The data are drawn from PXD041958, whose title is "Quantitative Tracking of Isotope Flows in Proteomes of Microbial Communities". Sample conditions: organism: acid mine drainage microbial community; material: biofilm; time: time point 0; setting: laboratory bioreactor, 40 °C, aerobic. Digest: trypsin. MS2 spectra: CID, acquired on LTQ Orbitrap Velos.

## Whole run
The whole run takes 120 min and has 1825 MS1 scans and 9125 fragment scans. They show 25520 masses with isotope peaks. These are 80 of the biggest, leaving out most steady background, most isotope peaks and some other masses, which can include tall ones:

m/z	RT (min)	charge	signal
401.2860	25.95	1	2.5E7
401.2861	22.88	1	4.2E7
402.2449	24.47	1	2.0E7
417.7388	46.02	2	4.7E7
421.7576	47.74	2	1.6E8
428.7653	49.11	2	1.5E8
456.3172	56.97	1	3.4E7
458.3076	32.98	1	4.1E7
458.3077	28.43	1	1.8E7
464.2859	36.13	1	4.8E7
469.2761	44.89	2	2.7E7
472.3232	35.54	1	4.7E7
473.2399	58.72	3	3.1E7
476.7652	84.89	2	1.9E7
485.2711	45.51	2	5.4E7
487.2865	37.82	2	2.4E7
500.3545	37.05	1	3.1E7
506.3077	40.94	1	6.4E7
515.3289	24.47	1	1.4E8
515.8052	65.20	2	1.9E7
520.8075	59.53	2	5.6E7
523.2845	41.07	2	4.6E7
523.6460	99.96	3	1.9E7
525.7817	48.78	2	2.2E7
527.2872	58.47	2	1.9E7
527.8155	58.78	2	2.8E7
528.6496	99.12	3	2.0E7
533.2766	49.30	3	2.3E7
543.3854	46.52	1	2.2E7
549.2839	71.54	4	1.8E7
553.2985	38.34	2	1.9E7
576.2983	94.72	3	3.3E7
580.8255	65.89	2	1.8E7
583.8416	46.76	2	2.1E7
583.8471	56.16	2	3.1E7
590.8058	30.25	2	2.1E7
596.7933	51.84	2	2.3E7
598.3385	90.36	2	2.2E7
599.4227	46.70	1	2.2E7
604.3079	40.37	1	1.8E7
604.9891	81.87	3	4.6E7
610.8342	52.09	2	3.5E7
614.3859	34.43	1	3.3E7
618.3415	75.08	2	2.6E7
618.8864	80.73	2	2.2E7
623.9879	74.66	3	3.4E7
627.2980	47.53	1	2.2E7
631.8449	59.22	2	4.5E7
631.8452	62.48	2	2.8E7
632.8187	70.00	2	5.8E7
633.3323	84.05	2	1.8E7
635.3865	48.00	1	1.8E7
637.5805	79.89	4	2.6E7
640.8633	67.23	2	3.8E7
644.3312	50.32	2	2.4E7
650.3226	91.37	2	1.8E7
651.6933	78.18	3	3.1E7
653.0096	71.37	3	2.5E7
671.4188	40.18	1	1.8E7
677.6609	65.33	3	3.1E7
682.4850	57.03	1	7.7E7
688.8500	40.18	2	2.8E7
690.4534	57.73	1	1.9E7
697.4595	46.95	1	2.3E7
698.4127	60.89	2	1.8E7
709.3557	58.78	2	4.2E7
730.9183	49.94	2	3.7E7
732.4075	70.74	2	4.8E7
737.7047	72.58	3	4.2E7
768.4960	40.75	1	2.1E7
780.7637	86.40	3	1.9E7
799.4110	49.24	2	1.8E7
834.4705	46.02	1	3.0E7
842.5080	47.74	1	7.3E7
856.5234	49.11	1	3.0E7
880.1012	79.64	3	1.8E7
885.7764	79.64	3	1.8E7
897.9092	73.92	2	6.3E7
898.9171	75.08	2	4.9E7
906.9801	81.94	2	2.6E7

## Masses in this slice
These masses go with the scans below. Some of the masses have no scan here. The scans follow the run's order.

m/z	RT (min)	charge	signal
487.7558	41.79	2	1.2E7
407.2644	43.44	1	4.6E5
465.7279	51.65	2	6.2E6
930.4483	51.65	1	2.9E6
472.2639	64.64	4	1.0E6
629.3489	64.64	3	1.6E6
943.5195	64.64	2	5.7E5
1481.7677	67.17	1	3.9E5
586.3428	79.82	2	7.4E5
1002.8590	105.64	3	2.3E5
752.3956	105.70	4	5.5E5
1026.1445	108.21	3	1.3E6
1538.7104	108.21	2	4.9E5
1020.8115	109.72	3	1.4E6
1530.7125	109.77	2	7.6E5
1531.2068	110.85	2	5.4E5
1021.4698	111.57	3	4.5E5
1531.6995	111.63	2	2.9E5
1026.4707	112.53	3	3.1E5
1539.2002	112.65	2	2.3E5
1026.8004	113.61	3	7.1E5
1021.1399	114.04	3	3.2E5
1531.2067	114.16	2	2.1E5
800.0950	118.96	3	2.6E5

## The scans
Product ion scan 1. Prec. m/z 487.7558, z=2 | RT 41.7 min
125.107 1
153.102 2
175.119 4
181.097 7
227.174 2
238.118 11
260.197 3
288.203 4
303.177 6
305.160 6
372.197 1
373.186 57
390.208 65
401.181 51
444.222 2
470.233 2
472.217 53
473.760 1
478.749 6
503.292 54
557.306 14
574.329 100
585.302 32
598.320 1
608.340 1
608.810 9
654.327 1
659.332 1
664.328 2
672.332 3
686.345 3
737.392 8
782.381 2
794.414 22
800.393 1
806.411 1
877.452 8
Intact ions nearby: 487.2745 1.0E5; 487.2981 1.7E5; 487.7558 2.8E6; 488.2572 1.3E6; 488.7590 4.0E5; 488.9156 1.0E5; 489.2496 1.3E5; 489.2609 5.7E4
Peak annotations: none made
Suggested sequence: no reliable match

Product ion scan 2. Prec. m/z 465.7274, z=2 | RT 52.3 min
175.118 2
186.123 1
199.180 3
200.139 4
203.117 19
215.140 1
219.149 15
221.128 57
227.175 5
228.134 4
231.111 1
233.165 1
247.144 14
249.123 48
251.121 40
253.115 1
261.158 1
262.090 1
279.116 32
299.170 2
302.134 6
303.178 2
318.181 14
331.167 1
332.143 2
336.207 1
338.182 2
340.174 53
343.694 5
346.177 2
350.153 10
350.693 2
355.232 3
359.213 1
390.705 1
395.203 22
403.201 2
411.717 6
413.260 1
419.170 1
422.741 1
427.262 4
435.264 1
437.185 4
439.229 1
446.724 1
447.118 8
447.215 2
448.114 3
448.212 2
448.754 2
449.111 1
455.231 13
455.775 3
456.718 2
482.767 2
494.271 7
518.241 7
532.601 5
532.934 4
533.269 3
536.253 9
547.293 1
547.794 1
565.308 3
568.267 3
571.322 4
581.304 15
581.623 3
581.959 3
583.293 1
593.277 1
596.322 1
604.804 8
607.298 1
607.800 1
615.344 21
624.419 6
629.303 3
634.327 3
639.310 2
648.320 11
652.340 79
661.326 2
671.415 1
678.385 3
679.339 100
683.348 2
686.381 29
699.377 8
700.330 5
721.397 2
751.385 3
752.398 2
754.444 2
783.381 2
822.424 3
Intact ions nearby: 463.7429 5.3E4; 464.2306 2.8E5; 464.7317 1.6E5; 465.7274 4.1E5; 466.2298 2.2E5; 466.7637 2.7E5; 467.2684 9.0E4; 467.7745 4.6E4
Peak annotations:
652.340 y6
251.121 a2
279.116 b2
395.203 y3
581.304 y5
350.153 b3
536.253 b5
494.271 y4
518.241 b5-H2O
437.185 b4
634.327 y6-H2O
175.118 y1
338.182 y2
456.718 precursor-H2O++
783.381 y7
332.143 b3-H2O
419.170 b4-H2O
593.277 b6
Suggested sequence: FMASVGYR
Probability: 0.99
Runners-up: nothing close

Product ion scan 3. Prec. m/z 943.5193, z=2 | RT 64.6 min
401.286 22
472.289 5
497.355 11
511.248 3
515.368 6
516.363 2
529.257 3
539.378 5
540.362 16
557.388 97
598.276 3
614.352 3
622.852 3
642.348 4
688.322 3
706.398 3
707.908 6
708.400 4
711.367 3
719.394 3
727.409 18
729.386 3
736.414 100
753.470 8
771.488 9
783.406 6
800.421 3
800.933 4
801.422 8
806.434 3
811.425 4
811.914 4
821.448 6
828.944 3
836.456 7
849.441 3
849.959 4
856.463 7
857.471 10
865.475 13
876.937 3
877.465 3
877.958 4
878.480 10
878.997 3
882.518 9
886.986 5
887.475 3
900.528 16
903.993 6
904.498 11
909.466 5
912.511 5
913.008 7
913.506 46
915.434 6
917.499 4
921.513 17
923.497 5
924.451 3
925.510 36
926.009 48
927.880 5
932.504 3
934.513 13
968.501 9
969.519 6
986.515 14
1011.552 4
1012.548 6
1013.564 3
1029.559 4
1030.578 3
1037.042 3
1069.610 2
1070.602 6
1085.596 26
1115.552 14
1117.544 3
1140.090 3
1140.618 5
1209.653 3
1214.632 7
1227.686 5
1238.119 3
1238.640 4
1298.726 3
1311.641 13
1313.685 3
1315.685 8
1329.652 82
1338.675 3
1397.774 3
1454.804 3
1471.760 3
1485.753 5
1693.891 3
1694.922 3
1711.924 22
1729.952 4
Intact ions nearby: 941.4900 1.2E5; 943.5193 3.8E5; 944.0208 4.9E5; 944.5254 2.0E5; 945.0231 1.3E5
Peak annotations:
736.414 y13++
557.388 y4
1329.652 b13
1711.924 b16
401.286 y3
727.409 y13-H2O++
540.362 y4-NH3
900.528 y7
1115.552 b11
986.515 b10
934.513 precursor-H2O++
1311.641 b13-H2O
857.471 b9
968.501 b10-H2O
771.488 y6
882.518 y7-H2O
753.470 y6-H2O
836.456 y15++
856.463 b16++
1214.632 b12
1012.548 y8-NH3
707.908 y12++
886.986 y16++
539.378 y4-H2O
1485.753 b14
800.933 y14++
642.348 b7
1011.552 y8-H2O
1029.559 y8
711.367 b8-H2O
614.352 a7
511.248 b6-H2O
622.852 y10++
1454.804 y13-NH3
729.386 b8
529.257 b6
1397.774 y12-NH3
Suggested sequence: ITAQ[+0.9840]GGLSKEEVDRLIR
Probability: 0.99
Runners-up: nothing close

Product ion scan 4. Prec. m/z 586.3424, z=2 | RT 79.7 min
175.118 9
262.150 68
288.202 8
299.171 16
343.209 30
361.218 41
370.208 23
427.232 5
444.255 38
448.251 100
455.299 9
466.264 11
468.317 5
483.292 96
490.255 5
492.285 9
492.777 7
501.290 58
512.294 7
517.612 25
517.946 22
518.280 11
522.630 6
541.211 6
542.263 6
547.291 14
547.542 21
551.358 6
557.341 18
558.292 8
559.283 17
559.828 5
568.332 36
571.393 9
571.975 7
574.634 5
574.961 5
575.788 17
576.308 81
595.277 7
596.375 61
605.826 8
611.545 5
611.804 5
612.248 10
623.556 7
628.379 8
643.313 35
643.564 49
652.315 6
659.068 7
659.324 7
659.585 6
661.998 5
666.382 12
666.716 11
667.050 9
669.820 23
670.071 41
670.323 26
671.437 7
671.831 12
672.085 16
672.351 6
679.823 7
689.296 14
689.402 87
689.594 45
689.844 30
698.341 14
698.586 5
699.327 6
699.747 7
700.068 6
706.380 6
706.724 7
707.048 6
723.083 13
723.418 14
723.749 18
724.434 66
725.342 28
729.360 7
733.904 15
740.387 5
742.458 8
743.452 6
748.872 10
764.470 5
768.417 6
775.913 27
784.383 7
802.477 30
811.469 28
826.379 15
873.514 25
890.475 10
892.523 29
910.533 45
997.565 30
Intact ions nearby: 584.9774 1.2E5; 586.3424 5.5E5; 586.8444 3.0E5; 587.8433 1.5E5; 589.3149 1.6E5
Peak annotations:
448.251 y4
483.292 b5
576.308 y5
262.150 y2
724.434 b7
596.375 b6
501.290 y9++
910.533 b9
361.218 y3
343.209 y3-H2O
802.477 y7
997.565 b10
892.523 b9-H2O
811.469 b8
873.514 y8
370.208 b4
559.283 y5-NH3
299.171 b3
466.264 b5-NH3
455.299 a5
175.118 y1
492.285 y9-H2O++
492.777 y9-NH3++
Suggested sequence: GIQALLQSVSR
Probability: 0.99
Runners-up: nothing close

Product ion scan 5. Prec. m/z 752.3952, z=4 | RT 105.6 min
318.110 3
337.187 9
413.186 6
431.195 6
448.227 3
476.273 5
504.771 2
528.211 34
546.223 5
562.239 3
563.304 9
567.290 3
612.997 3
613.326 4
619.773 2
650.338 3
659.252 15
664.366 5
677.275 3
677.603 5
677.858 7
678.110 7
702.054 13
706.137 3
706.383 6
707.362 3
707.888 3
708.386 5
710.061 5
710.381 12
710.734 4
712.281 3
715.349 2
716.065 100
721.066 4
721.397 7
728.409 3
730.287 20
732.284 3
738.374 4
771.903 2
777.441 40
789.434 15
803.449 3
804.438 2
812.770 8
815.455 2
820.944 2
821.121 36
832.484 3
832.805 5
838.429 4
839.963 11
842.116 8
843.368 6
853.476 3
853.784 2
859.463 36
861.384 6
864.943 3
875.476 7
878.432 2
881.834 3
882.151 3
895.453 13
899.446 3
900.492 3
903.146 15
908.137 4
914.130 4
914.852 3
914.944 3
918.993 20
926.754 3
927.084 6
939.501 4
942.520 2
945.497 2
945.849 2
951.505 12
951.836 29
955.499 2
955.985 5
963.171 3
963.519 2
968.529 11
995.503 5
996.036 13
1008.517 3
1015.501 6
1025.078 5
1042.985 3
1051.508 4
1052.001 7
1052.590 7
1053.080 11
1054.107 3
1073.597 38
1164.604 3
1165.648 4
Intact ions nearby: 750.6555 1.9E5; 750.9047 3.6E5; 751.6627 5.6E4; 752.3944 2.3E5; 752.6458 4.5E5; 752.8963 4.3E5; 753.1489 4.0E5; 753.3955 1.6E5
Peak annotations:
716.065 y20+++
777.441 y22+++
1073.597 y20++
821.121 y23+++
859.463 y24+++
528.211 b5-H2O
918.993 y17++
730.287 b7-H2O
659.252 b6-H2O
903.146 y25+++
789.434 y14++
839.963 y15++
968.529 y18++
875.476 y16++
843.368 b8-H2O
431.195 b4
413.186 b4-H2O
861.384 b8
1025.078 y19++
546.223 b5
613.326 y17+++ iso1
1165.648 y22++
318.110 int(N[+0.9840]MA)
612.997 y17+++
Suggested sequence: Q[+0.9840]GLMN[+0.9840]MALPLVSATGSLRPLVDHEDIVK
Probability: 0.85
Runners-up: nothing close

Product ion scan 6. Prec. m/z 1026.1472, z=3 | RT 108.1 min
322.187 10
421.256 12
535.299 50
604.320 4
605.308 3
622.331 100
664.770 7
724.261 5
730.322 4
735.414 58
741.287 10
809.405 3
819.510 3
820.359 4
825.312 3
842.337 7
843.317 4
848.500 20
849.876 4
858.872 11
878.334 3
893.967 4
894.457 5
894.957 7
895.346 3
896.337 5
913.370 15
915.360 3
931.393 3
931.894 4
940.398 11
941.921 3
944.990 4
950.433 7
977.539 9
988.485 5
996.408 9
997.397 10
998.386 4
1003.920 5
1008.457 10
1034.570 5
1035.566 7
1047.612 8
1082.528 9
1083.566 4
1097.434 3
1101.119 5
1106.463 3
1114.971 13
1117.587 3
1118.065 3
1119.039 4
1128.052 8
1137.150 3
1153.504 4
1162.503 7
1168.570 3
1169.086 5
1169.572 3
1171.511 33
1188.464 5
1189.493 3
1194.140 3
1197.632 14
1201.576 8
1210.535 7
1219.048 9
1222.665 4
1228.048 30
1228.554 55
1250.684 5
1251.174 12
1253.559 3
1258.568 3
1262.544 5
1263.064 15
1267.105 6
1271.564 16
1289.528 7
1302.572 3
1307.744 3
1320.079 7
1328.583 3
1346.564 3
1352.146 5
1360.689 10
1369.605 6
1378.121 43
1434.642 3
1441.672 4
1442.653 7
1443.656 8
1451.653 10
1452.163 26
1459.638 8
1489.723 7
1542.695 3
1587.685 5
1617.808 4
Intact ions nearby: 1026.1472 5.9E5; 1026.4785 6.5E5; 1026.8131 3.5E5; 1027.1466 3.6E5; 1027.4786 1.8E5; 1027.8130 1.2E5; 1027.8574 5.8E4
Peak annotations:
622.331 y5
735.414 y6
535.299 y4
848.500 y7
913.370 b8
1197.632 y10
421.256 y3
1360.689 y11
997.397 b9-NH3
741.287 b6
322.187 y2
996.408 b9-H2O
977.539 y8
1082.528 y19++
1459.638 b14
842.337 b7
1289.528 b12
894.957 y15++ iso1
1489.723 y12
1188.464 b11
896.337 b8-NH3
1587.685 b15
988.485 y17++
894.457 y15++
1034.570 y9
724.261 b6-NH3
604.320 y5-H2O
944.990 y16++
1617.808 y13
1118.065 y20++
1346.564 b13
605.308 y5-NH3
809.405 y13++
825.312 b7-NH3
895.346 b8-H2O
1168.570 y21++
Suggested sequence: QM[+15.9949]STNYTATSSTGLQEYYGEILSNVFR
Probability: 0.99
Runners-up: nothing close

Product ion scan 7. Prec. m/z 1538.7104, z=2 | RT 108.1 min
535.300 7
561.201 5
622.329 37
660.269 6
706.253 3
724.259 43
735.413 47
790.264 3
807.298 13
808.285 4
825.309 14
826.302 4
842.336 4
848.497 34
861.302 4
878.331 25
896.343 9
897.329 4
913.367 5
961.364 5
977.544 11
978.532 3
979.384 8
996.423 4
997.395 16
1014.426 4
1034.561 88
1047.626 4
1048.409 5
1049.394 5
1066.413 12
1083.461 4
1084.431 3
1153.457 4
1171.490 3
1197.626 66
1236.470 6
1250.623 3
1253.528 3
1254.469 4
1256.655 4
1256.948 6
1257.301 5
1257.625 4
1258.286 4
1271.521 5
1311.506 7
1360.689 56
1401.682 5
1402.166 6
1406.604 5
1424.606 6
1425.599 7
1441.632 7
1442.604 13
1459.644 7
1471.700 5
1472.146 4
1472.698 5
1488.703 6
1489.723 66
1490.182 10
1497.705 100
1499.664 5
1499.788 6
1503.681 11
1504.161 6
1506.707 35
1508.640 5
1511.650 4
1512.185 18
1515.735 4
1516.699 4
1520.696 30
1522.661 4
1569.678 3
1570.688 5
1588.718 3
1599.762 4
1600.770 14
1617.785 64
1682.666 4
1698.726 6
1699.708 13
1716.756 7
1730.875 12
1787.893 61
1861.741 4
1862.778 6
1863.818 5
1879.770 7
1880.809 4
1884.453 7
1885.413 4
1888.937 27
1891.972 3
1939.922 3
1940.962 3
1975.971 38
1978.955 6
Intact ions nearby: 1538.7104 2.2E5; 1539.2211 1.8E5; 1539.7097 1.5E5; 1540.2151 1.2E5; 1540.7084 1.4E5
Same neutral mass as scan 6, at another charge and at about the same time. Shared peaks include scan 6's y6, y7, y8, y9, y10, y11, y12 and y13.
Peak annotations:
1034.561 y9
1489.723 y12
1197.626 y10
1617.785 y13
1787.893 y15
1360.689 y11
735.413 y6
724.259 b6-NH3
1975.971 y17
622.329 y5
1506.707 precursor-CH4SO++
848.497 y7
1888.937 y16
997.395 b9-NH3
1600.770 y13-NH3
825.309 b7-NH3
1442.604 b14-NH3
1699.708 b16-NH3
1730.875 y14
977.544 y8
896.343 b8-NH3
1459.644 b14
1441.632 b14-H2O
1716.756 b16
535.300 y4
1698.726 b16-H2O
1862.778 b17-NH3
1271.521 b12-H2O
561.201 b5-NH3
1472.698 y12-NH3
913.367 b8
1570.688 b15-H2O iso1
1014.426 b9
842.336 b7
1599.762 y13-H2O
1569.678 b15-H2O
1084.431 b10-NH3
Suggested sequence: QM[+15.9949]STNYTATSSTGLQEYYGEILSNVFR
Probability: 0.99
Runners-up: nothing close

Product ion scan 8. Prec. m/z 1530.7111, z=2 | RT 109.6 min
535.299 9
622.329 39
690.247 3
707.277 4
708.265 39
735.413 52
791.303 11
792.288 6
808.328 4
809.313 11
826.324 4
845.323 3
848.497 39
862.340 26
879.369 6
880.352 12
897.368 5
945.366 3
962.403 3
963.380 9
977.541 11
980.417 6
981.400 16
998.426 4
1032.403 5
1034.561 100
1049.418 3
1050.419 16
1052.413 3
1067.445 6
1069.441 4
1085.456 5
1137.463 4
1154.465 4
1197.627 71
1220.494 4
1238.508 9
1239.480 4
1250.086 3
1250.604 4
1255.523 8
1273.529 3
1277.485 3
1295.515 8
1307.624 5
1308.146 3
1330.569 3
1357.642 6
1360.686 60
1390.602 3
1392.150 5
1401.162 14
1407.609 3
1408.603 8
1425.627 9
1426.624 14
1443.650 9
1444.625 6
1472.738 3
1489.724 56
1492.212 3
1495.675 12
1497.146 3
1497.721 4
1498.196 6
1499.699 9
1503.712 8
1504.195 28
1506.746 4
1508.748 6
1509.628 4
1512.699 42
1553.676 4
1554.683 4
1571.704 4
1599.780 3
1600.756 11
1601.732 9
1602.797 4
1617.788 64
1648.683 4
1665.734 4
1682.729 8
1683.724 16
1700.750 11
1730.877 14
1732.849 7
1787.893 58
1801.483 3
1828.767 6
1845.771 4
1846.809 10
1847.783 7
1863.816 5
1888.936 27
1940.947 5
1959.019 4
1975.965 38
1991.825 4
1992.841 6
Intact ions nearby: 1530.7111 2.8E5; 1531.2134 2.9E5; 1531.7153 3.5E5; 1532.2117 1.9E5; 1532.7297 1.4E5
Relative to scan 7, this peptide measures about 16.00 Da lighter. Recurring here: that scan's y10, y11, y12, y13, y14, y15, y16 and y17. Shifted by that mass: scan 7's b7 to 826.324, b8 to 897.368, b9 to 998.426, b14 to 1443.650, b16 to 1700.750.
Peak annotations:
1034.561 y9
1197.627 y10
1617.788 y13
1360.686 y11
1787.893 y15
1489.724 y12
735.413 y6
622.329 y5
708.265 b6-NH3
848.497 y7
1975.965 y17
1888.936 y16
981.400 b9-NH3
1683.724 b16-NH3
1730.877 y14
1426.624 b14-NH3
1401.162 y25++
880.352 b8-NH3
977.541 y8
1700.750 b16
809.313 b7-NH3
1600.756 y13-NH3
1846.809 b17-NH3
1443.650 b14
535.299 y4
1425.627 b14-H2O
1255.523 b12-H2O
1682.729 b16-H2O
1067.445 b10-H2O
980.417 b9-H2O
1357.642 y24++
879.369 b8-H2O
1863.816 b17
897.368 b8
1085.456 b10
1392.150 y25-H2O++
998.426 b9
1845.771 b17-H2O
1154.465 b11-H2O
808.328 b7-H2O
1554.683 b15-NH3
1553.676 b15-H2O
1571.704 b15
707.277 b6-H2O
826.324 b7
1273.529 b12
1599.780 y13-H2O
1330.569 b13
1250.086 y22++
Suggested sequence: QMSTNYTATSSTGLQEYYGEILSNVFR
Probability: 0.99
Runners-up: nothing close

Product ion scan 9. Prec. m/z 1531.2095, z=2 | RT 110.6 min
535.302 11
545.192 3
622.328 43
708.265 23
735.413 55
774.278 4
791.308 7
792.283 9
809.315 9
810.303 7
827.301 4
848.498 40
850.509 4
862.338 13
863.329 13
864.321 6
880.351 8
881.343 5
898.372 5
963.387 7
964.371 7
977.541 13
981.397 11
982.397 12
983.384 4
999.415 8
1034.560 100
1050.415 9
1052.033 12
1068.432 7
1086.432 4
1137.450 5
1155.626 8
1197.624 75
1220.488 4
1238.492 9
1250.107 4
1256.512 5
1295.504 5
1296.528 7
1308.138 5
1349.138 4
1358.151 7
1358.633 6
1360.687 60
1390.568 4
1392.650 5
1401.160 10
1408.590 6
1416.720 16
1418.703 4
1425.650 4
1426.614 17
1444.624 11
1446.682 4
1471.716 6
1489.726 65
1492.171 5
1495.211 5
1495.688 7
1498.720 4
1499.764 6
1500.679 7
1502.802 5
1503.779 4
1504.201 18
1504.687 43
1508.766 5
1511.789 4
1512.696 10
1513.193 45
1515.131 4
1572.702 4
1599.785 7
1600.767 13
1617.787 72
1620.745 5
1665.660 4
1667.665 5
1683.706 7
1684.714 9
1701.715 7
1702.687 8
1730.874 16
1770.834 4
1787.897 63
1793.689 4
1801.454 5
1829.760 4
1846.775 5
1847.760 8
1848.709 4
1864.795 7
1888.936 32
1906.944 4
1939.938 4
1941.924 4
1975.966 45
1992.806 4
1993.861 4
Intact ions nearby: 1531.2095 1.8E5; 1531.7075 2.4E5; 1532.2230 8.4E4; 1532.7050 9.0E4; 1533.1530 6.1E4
Compared with scan 8, the neutral mass is about 1.00 Da heavier. Recurring here: that scan's y12, y13, y14, y15, y16, y17, y22++ and y25++. Moved by the same mass: that scan's b8 to 898.372, b9 to 999.415, b10 to 1086.432, b14 to 1444.624, b15 to 1572.702.
Peak annotations:
1034.560 y9
1197.624 y10
1617.787 y13
1489.726 y12
1787.897 y15
1360.687 y11
735.413 y6
1975.966 y17
622.328 y5
848.498 y7
1888.936 y16
708.265 b6-H2O
1426.614 b14-H2O
1730.874 y14
977.541 y8
1600.767 y13-NH3
982.397 b9-H2O iso1
981.397 b9-H2O
535.302 y4
1444.624 b14
1401.160 y25++
809.315 b7-H2O
1684.714 b16-NH3
999.415 b9
1847.760 b17-NH3
880.351 b8-H2O
1701.715 b16
1683.706 b16-H2O
810.303 b7-NH3
1068.432 b10-H2O
1864.795 b17
1599.785 y13-H2O
1471.716 y12-H2O
1846.775 b17-H2O
1256.512 b12-H2O
1392.650 y25-NH3++
898.372 b8
881.343 b8-NH3
1250.107 y22++
1572.702 b15
1086.432 b10
1349.138 y24-NH3++
Suggested sequence: Q[+0.9840]MSTNYTATSSTGLQEYYGEILSNVFR
Probability: 0.50
Runners-up: QMSTN[+0.9840]YTATSSTGLQEYYGEILSNVFR (0.45)

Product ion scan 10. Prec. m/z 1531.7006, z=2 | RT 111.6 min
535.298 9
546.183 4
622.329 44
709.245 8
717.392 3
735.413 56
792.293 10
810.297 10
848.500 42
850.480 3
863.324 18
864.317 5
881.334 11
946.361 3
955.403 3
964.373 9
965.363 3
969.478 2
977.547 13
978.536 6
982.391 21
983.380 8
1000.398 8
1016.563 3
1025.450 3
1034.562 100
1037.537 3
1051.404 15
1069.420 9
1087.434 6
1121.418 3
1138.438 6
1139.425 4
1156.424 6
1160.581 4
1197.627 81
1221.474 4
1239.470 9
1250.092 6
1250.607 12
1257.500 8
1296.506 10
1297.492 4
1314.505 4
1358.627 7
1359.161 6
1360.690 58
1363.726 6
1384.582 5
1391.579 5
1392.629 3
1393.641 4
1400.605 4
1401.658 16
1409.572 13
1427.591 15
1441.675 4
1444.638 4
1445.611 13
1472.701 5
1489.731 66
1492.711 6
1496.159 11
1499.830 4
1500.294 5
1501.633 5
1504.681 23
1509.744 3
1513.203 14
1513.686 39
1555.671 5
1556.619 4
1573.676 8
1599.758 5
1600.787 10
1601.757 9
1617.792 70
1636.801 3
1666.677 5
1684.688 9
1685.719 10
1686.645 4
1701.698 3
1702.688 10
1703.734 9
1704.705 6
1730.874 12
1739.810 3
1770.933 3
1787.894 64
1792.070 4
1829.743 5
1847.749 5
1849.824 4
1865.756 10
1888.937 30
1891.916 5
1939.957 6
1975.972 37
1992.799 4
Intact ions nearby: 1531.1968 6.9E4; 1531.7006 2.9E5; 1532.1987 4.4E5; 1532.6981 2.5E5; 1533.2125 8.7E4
Relative to scan 8, the neutral mass is about 1.98 Da heavier. The peaks in common include scan 8's y11, y12, y13, y14, y15, y16, y17 and y22++. Shifted by that mass: scan 8's b9 to 1000.398, b10 to 1087.434, b14 to 1445.611, b15 to 1573.676, b17 to 1865.756.
Peak annotations:
1034.562 y9
1197.627 y10
1617.792 y13
1489.731 y12
1787.894 y15
1360.690 y11
735.413 y6
622.329 y5
848.500 y7
1975.972 y17
1888.937 y16
982.391 b9-H2O
1401.658 y25++
1427.591 b14-H2O
1445.611 b14
977.547 y8
1730.874 y14
881.334 b8-H2O
1865.756 b17
810.297 b7-H2O
1684.688 b16-H2O
535.298 y4
1069.420 b10-H2O
1573.676 b15
1000.398 b9
709.245 b6-H2O
1257.500 b12-H2O
1087.434 b10
1250.092 y22++
1555.671 b15-H2O
1847.749 b17-H2O
1472.701 y12-NH3
546.183 b5-H2O
1314.505 b13-H2O
1016.563 y9-H2O
Suggested sequence: Q[+0.9840]MSTN[+0.9840]YTATSSTGLQEYYGEILSNVFR
Probability: 0.98
Runners-up: nothing close

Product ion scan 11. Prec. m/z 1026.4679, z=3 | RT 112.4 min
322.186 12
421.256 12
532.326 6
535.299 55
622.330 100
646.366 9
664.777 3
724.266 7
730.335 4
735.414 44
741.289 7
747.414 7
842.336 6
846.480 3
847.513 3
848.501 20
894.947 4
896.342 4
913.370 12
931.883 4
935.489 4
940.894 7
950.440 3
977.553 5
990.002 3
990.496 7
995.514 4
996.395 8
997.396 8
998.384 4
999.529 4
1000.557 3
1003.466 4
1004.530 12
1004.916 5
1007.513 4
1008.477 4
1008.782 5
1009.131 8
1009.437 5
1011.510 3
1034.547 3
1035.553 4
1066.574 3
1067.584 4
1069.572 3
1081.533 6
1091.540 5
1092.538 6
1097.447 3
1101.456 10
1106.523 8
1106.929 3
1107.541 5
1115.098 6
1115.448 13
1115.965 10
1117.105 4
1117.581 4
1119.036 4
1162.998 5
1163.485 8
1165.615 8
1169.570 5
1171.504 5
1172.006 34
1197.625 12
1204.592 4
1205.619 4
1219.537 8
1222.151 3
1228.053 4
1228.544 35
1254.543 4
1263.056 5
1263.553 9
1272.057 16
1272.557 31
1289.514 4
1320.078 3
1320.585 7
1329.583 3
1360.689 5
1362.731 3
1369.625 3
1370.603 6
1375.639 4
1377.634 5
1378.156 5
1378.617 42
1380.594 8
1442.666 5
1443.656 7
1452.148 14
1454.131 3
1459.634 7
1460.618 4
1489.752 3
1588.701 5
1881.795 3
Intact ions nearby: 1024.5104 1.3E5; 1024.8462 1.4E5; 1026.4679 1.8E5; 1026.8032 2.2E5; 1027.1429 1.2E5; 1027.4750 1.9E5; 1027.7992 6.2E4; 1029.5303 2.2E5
Against scan 6, the neutral mass is about 0.96 Da heavier. Shared peaks include scan 6's y5, y6, y7, y8, y9, y10, y11 and y12. Moved by the same mass, divided by the ion's charge: that scan's y15++ to 894.947.
Peak annotations:
622.330 y5
535.299 y4
735.414 y6
848.501 y7
913.370 b8
1197.625 y10
421.256 y3
322.186 y2
1101.456 b10
997.396 b9-NH3
996.395 b9-H2O
1459.634 b14
724.266 b6-NH3
741.289 b6
842.336 b7
977.553 y8
1360.689 y11
1588.701 b15
896.342 b8-NH3
1289.514 b12
894.947 y15++
1489.752 y12
1034.547 y9
Suggested sequence: QM[+15.9949]STNYTATSSTGLQ[+0.9840]EYYGEILSNVFR
Probability: 0.95
Runners-up: nothing close

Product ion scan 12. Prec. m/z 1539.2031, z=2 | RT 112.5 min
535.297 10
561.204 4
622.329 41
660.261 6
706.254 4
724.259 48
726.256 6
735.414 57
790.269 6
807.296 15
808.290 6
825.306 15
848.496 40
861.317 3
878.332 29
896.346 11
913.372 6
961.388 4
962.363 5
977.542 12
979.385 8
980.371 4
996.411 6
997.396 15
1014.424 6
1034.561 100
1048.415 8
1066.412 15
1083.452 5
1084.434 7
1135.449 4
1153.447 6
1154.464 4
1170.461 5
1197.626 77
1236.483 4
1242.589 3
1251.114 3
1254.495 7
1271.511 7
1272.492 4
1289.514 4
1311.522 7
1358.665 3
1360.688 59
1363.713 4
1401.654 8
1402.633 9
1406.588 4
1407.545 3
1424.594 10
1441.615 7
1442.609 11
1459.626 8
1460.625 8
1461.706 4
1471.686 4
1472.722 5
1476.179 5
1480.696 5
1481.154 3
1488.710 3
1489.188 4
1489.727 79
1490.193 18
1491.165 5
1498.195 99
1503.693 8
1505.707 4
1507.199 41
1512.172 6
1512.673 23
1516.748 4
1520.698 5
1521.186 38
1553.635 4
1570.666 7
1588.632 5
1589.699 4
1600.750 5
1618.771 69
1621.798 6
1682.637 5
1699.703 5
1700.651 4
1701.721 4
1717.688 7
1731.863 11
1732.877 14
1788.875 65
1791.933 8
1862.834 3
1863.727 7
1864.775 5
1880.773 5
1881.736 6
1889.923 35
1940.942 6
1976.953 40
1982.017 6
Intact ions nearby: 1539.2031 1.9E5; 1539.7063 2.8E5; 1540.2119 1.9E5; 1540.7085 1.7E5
The same neutral mass as scan 11, at another charge and at about the same time. The peaks in common include scan 11's y5, y6, y7, y8, y9, y10, y11 and y12.
Peak annotations:
1034.561 y9
1489.727 y12
1197.626 y10
1618.771 y13
1788.875 y15
1360.688 y11
735.414 y6
724.259 b6-NH3
1507.199 precursor-CH4SO++
622.329 y5
1976.953 y17
848.496 y7
1889.923 y16
825.306 b7-NH3
997.396 b9-NH3
1732.877 y14 iso1
977.542 y8
1731.863 y14
1442.609 b14-NH3
896.346 b8-NH3
535.297 y4
1401.654 y25++
1460.625 b14 iso1
1459.626 b14
1441.615 b14-H2O
1271.511 b12-H2O
1570.666 b15-H2O
1014.424 b9
913.372 b8
996.411 b9-H2O
1880.773 b17
1170.461 b11-H2O
1600.750 y13-H2O
1699.703 b16-H2O
1272.492 b12-NH3
Suggested sequence: QM[+15.9949]STNYTATSSTGLQ[+0.9840]EYYGEILSNVFR
Probability: 0.99
Runners-up: nothing close

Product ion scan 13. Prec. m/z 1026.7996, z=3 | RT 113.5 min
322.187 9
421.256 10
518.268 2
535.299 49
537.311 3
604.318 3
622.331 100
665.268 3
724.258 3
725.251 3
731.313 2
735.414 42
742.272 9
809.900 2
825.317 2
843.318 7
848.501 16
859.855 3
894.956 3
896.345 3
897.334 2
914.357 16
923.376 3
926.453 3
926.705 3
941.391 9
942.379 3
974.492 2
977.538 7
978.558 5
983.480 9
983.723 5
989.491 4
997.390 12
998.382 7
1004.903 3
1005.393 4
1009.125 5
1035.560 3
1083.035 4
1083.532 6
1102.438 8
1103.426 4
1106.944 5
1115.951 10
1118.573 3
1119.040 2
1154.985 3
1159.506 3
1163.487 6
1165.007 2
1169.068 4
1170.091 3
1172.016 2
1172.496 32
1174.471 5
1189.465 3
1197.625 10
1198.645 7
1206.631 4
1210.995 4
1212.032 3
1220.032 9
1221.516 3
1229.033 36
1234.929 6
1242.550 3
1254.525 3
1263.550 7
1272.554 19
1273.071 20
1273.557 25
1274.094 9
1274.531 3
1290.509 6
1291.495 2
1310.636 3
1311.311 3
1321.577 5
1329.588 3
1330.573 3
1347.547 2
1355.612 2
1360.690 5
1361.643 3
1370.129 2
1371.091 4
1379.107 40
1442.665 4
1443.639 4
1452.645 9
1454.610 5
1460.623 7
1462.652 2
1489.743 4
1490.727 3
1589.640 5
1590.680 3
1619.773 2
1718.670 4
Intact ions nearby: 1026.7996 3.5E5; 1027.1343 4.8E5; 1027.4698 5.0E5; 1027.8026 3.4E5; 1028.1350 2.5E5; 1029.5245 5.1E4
Against scan 12, this peptide measures about 0.99 Da heavier. Recurring here: that scan's y4, y5, y6, y7, y8, y10, y11 and y12. Moved by the same mass: that scan's b8 to 914.357, b14 to 1460.623.
Peak annotations:
622.331 y5
535.299 y4
735.414 y6
848.501 y7
914.357 b8
997.390 b9-H2O
1197.625 y10
421.256 y3
742.272 b6
322.187 y2
1102.438 b10
977.538 y8
998.382 b9-NH3
1460.623 b14
843.318 b7
1083.532 y19++ iso1
1290.509 b12
1360.690 y11
1169.068 y21++
1083.035 y19++
1489.743 y12
896.345 b8-H2O
725.251 b6-NH3
604.318 y5-H2O
1189.465 b11
724.258 b6-H2O
897.334 b8-NH3
825.317 b7-H2O
518.268 y4-NH3
1347.547 b13
809.900 y13++
Suggested sequence: QM[+15.9949]STN[+0.9840]YTATSSTGLQ[+0.9840]EYYGEILSNVFR
Probability: 0.80
Runners-up: Q[+0.9840]M[+15.9949]STNYTATSSTGLQ[+0.9840]EYYGEILSNVFR (0.10)

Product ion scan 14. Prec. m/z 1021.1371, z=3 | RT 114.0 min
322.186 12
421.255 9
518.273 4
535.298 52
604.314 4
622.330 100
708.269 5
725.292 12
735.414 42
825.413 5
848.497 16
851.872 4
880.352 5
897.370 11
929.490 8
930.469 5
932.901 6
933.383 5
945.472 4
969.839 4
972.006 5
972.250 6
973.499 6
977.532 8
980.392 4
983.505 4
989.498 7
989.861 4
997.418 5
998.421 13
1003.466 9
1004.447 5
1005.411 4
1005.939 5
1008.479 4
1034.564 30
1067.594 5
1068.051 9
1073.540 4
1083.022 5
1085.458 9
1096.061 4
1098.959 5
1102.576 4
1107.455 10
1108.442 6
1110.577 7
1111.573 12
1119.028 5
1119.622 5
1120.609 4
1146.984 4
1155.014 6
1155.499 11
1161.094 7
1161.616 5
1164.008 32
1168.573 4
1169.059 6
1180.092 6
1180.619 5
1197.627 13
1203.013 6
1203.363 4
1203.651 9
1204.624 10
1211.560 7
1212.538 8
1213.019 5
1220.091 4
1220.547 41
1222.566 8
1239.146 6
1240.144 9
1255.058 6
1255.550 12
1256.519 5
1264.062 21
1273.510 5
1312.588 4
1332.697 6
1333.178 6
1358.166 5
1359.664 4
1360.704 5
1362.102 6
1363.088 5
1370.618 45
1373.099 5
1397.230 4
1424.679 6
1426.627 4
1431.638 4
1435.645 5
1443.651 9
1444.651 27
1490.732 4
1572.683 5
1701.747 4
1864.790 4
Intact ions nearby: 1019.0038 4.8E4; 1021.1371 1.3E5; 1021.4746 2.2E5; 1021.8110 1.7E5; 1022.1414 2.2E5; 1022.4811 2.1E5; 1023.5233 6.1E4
Relative to scan 10, this peptide measures about 1.00 Da lighter. Recurring here: scan 10's y4, y5, y6, y7, y8, y9, y10 and y11. Moved by the same mass: scan 10's b15 to 1572.683, b17 to 1864.790.
Peak annotations:
622.330 y5
535.298 y4
735.414 y6
1034.564 y9
848.497 y7
998.421 b9
1197.627 y10
725.292 b6
322.186 y2
897.370 b8
421.255 y3
1443.651 b14
1085.458 b10
977.532 y8
1169.059 y21++
1256.519 b12-NH3
880.352 b8-NH3
1572.683 b15
1083.022 y19++
1360.704 y11
708.269 b6-NH3
1701.747 b16
945.472 y16++
518.273 y4-NH3
1426.627 b14-NH3
604.314 y5-H2O
1864.790 b17
Suggested sequence: QMSTNYTATSSTGLQ[+0.9840]EYYGEILSNVFR
Probability: 0.98
Runners-up: nothing close

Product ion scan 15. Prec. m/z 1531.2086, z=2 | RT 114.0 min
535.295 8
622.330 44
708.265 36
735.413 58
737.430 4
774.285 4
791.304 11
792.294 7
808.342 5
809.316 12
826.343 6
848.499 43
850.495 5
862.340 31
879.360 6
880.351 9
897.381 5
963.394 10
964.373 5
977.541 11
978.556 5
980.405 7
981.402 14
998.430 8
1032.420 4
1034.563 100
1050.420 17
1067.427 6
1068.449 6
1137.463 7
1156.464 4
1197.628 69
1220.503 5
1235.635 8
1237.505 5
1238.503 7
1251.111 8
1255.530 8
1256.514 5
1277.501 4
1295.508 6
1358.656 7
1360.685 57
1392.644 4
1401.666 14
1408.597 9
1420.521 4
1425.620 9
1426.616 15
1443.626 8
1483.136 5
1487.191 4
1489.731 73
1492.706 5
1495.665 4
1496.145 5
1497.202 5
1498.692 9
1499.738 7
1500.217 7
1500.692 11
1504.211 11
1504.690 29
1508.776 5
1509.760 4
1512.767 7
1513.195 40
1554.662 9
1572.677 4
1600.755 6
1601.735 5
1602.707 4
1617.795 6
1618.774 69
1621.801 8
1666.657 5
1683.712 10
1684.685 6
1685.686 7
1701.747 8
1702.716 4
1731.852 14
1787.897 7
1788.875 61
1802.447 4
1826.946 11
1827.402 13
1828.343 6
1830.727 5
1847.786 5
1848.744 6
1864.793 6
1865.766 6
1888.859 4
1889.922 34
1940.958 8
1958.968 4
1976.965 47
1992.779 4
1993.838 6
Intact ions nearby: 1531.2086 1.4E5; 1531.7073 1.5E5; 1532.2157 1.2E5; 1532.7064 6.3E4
Same neutral mass as scan 14, in a different charge state and at about the same time. Recurring here: scan 14's y4, y5, y6, y7, y8, y9, y10 and y11.
Peak annotations:
1034.563 y9
1489.731 y12
1197.628 y10
1618.774 y13
1788.875 y15
735.413 y6
1360.685 y11
1976.965 y17
622.330 y5
848.499 y7
708.265 b6-NH3
1889.922 y16
1426.616 b14-NH3
1731.852 y14
1401.666 y25++
981.402 b9-NH3
809.316 b7-NH3
977.541 y8
1683.712 b16-H2O
880.351 b8-NH3
1554.662 b15-H2O
1425.620 b14-H2O
1443.626 b14
535.295 y4
998.430 b9
1701.747 b16
1255.530 b12-H2O
1685.686 b16-NH3 iso1
980.405 b9-H2O
1684.685 b16-NH3
879.360 b8-H2O
1864.793 b17
826.343 b7
1600.755 y13-H2O
897.381 b8
1601.735 y13-NH3
1256.514 b12-NH3
1847.786 b17-NH3
808.342 b7-H2O
1572.677 b15
1392.644 y25-H2O++
1958.968 y17-H2O
Suggested sequence: QMSTNYTATSSTGLQ[+0.9840]EYYGEILSNVFR
Probability: 0.99
Runners-up: nothing close

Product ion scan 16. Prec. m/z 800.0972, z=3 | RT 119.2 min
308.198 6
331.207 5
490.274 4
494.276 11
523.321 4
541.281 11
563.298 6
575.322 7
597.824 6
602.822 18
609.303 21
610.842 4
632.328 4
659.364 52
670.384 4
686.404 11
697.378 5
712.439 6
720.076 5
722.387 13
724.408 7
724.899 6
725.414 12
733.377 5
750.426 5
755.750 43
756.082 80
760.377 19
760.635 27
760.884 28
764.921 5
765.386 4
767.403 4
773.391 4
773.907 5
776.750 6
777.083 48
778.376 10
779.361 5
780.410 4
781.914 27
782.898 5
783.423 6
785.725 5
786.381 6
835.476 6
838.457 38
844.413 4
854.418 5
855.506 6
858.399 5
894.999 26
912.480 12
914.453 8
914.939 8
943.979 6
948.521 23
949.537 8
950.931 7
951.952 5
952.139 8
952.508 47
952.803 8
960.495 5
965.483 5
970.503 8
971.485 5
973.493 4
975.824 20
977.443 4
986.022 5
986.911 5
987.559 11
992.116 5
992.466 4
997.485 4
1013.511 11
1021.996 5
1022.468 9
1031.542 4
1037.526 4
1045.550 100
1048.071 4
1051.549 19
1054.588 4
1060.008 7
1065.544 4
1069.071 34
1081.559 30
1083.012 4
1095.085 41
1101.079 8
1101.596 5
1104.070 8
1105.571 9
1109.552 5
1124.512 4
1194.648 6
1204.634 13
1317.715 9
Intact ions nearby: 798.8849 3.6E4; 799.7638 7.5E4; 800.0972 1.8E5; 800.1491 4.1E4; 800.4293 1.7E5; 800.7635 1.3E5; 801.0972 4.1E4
Peak annotations:
1081.559 y9
1204.634 b12
725.414 y13++
912.480 y17++
541.281 y9++
778.376 b7-NH3
1105.571 b11
1317.715 b13
575.322 b5
1194.648 y10
597.824 y10++
986.022 y18++
632.328 b6
Suggested sequence: VSQIFGYPGGVVLPIFDALYKD
Probability: 0.35
Runners-up: nothing close

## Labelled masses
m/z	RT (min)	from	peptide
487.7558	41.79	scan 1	unknown
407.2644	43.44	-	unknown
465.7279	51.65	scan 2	FMASVGYR
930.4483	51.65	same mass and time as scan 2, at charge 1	FMASVGYR
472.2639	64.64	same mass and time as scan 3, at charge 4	ITAQ[+0.9840]GGLSKEEVDRLIR
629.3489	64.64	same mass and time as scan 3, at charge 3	ITAQ[+0.9840]GGLSKEEVDRLIR
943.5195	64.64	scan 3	ITAQ[+0.9840]GGLSKEEVDRLIR
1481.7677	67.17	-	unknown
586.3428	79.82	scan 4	GIQALLQSVSR
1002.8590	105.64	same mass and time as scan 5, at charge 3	Q[+0.9840]GLMN[+0.9840]MALPLVSATGSLRPLVDHEDIVK
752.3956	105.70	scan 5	Q[+0.9840]GLMN[+0.9840]MALPLVSATGSLRPLVDHEDIVK
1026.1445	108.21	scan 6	QM[+15.9949]STNYTATSSTGLQEYYGEILSNVFR
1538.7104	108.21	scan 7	QM[+15.9949]STNYTATSSTGLQEYYGEILSNVFR
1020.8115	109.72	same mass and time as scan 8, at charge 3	QMSTNYTATSSTGLQEYYGEILSNVFR
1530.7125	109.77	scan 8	QMSTNYTATSSTGLQEYYGEILSNVFR
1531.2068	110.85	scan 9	Q[+0.9840]MSTNYTATSSTGLQEYYGEILSNVFR (site uncertain)
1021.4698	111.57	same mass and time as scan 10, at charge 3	Q[+0.9840]MSTN[+0.9840]YTATSSTGLQEYYGEILSNVFR
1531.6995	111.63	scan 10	Q[+0.9840]MSTN[+0.9840]YTATSSTGLQEYYGEILSNVFR
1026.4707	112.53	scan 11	QM[+15.9949]STNYTATSSTGLQ[+0.9840]EYYGEILSNVFR
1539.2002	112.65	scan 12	QM[+15.9949]STNYTATSSTGLQ[+0.9840]EYYGEILSNVFR
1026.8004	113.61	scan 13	QM[+15.9949]STN[+0.9840]YTATSSTGLQ[+0.9840]EYYGEILSNVFR (site uncertain)
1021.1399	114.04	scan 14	QMSTNYTATSSTGLQ[+0.9840]EYYGEILSNVFR
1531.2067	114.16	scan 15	QMSTNYTATSSTGLQ[+0.9840]EYYGEILSNVFR
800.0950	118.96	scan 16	VSQIFGYPGGVVLPIFDALYKD (only a guess)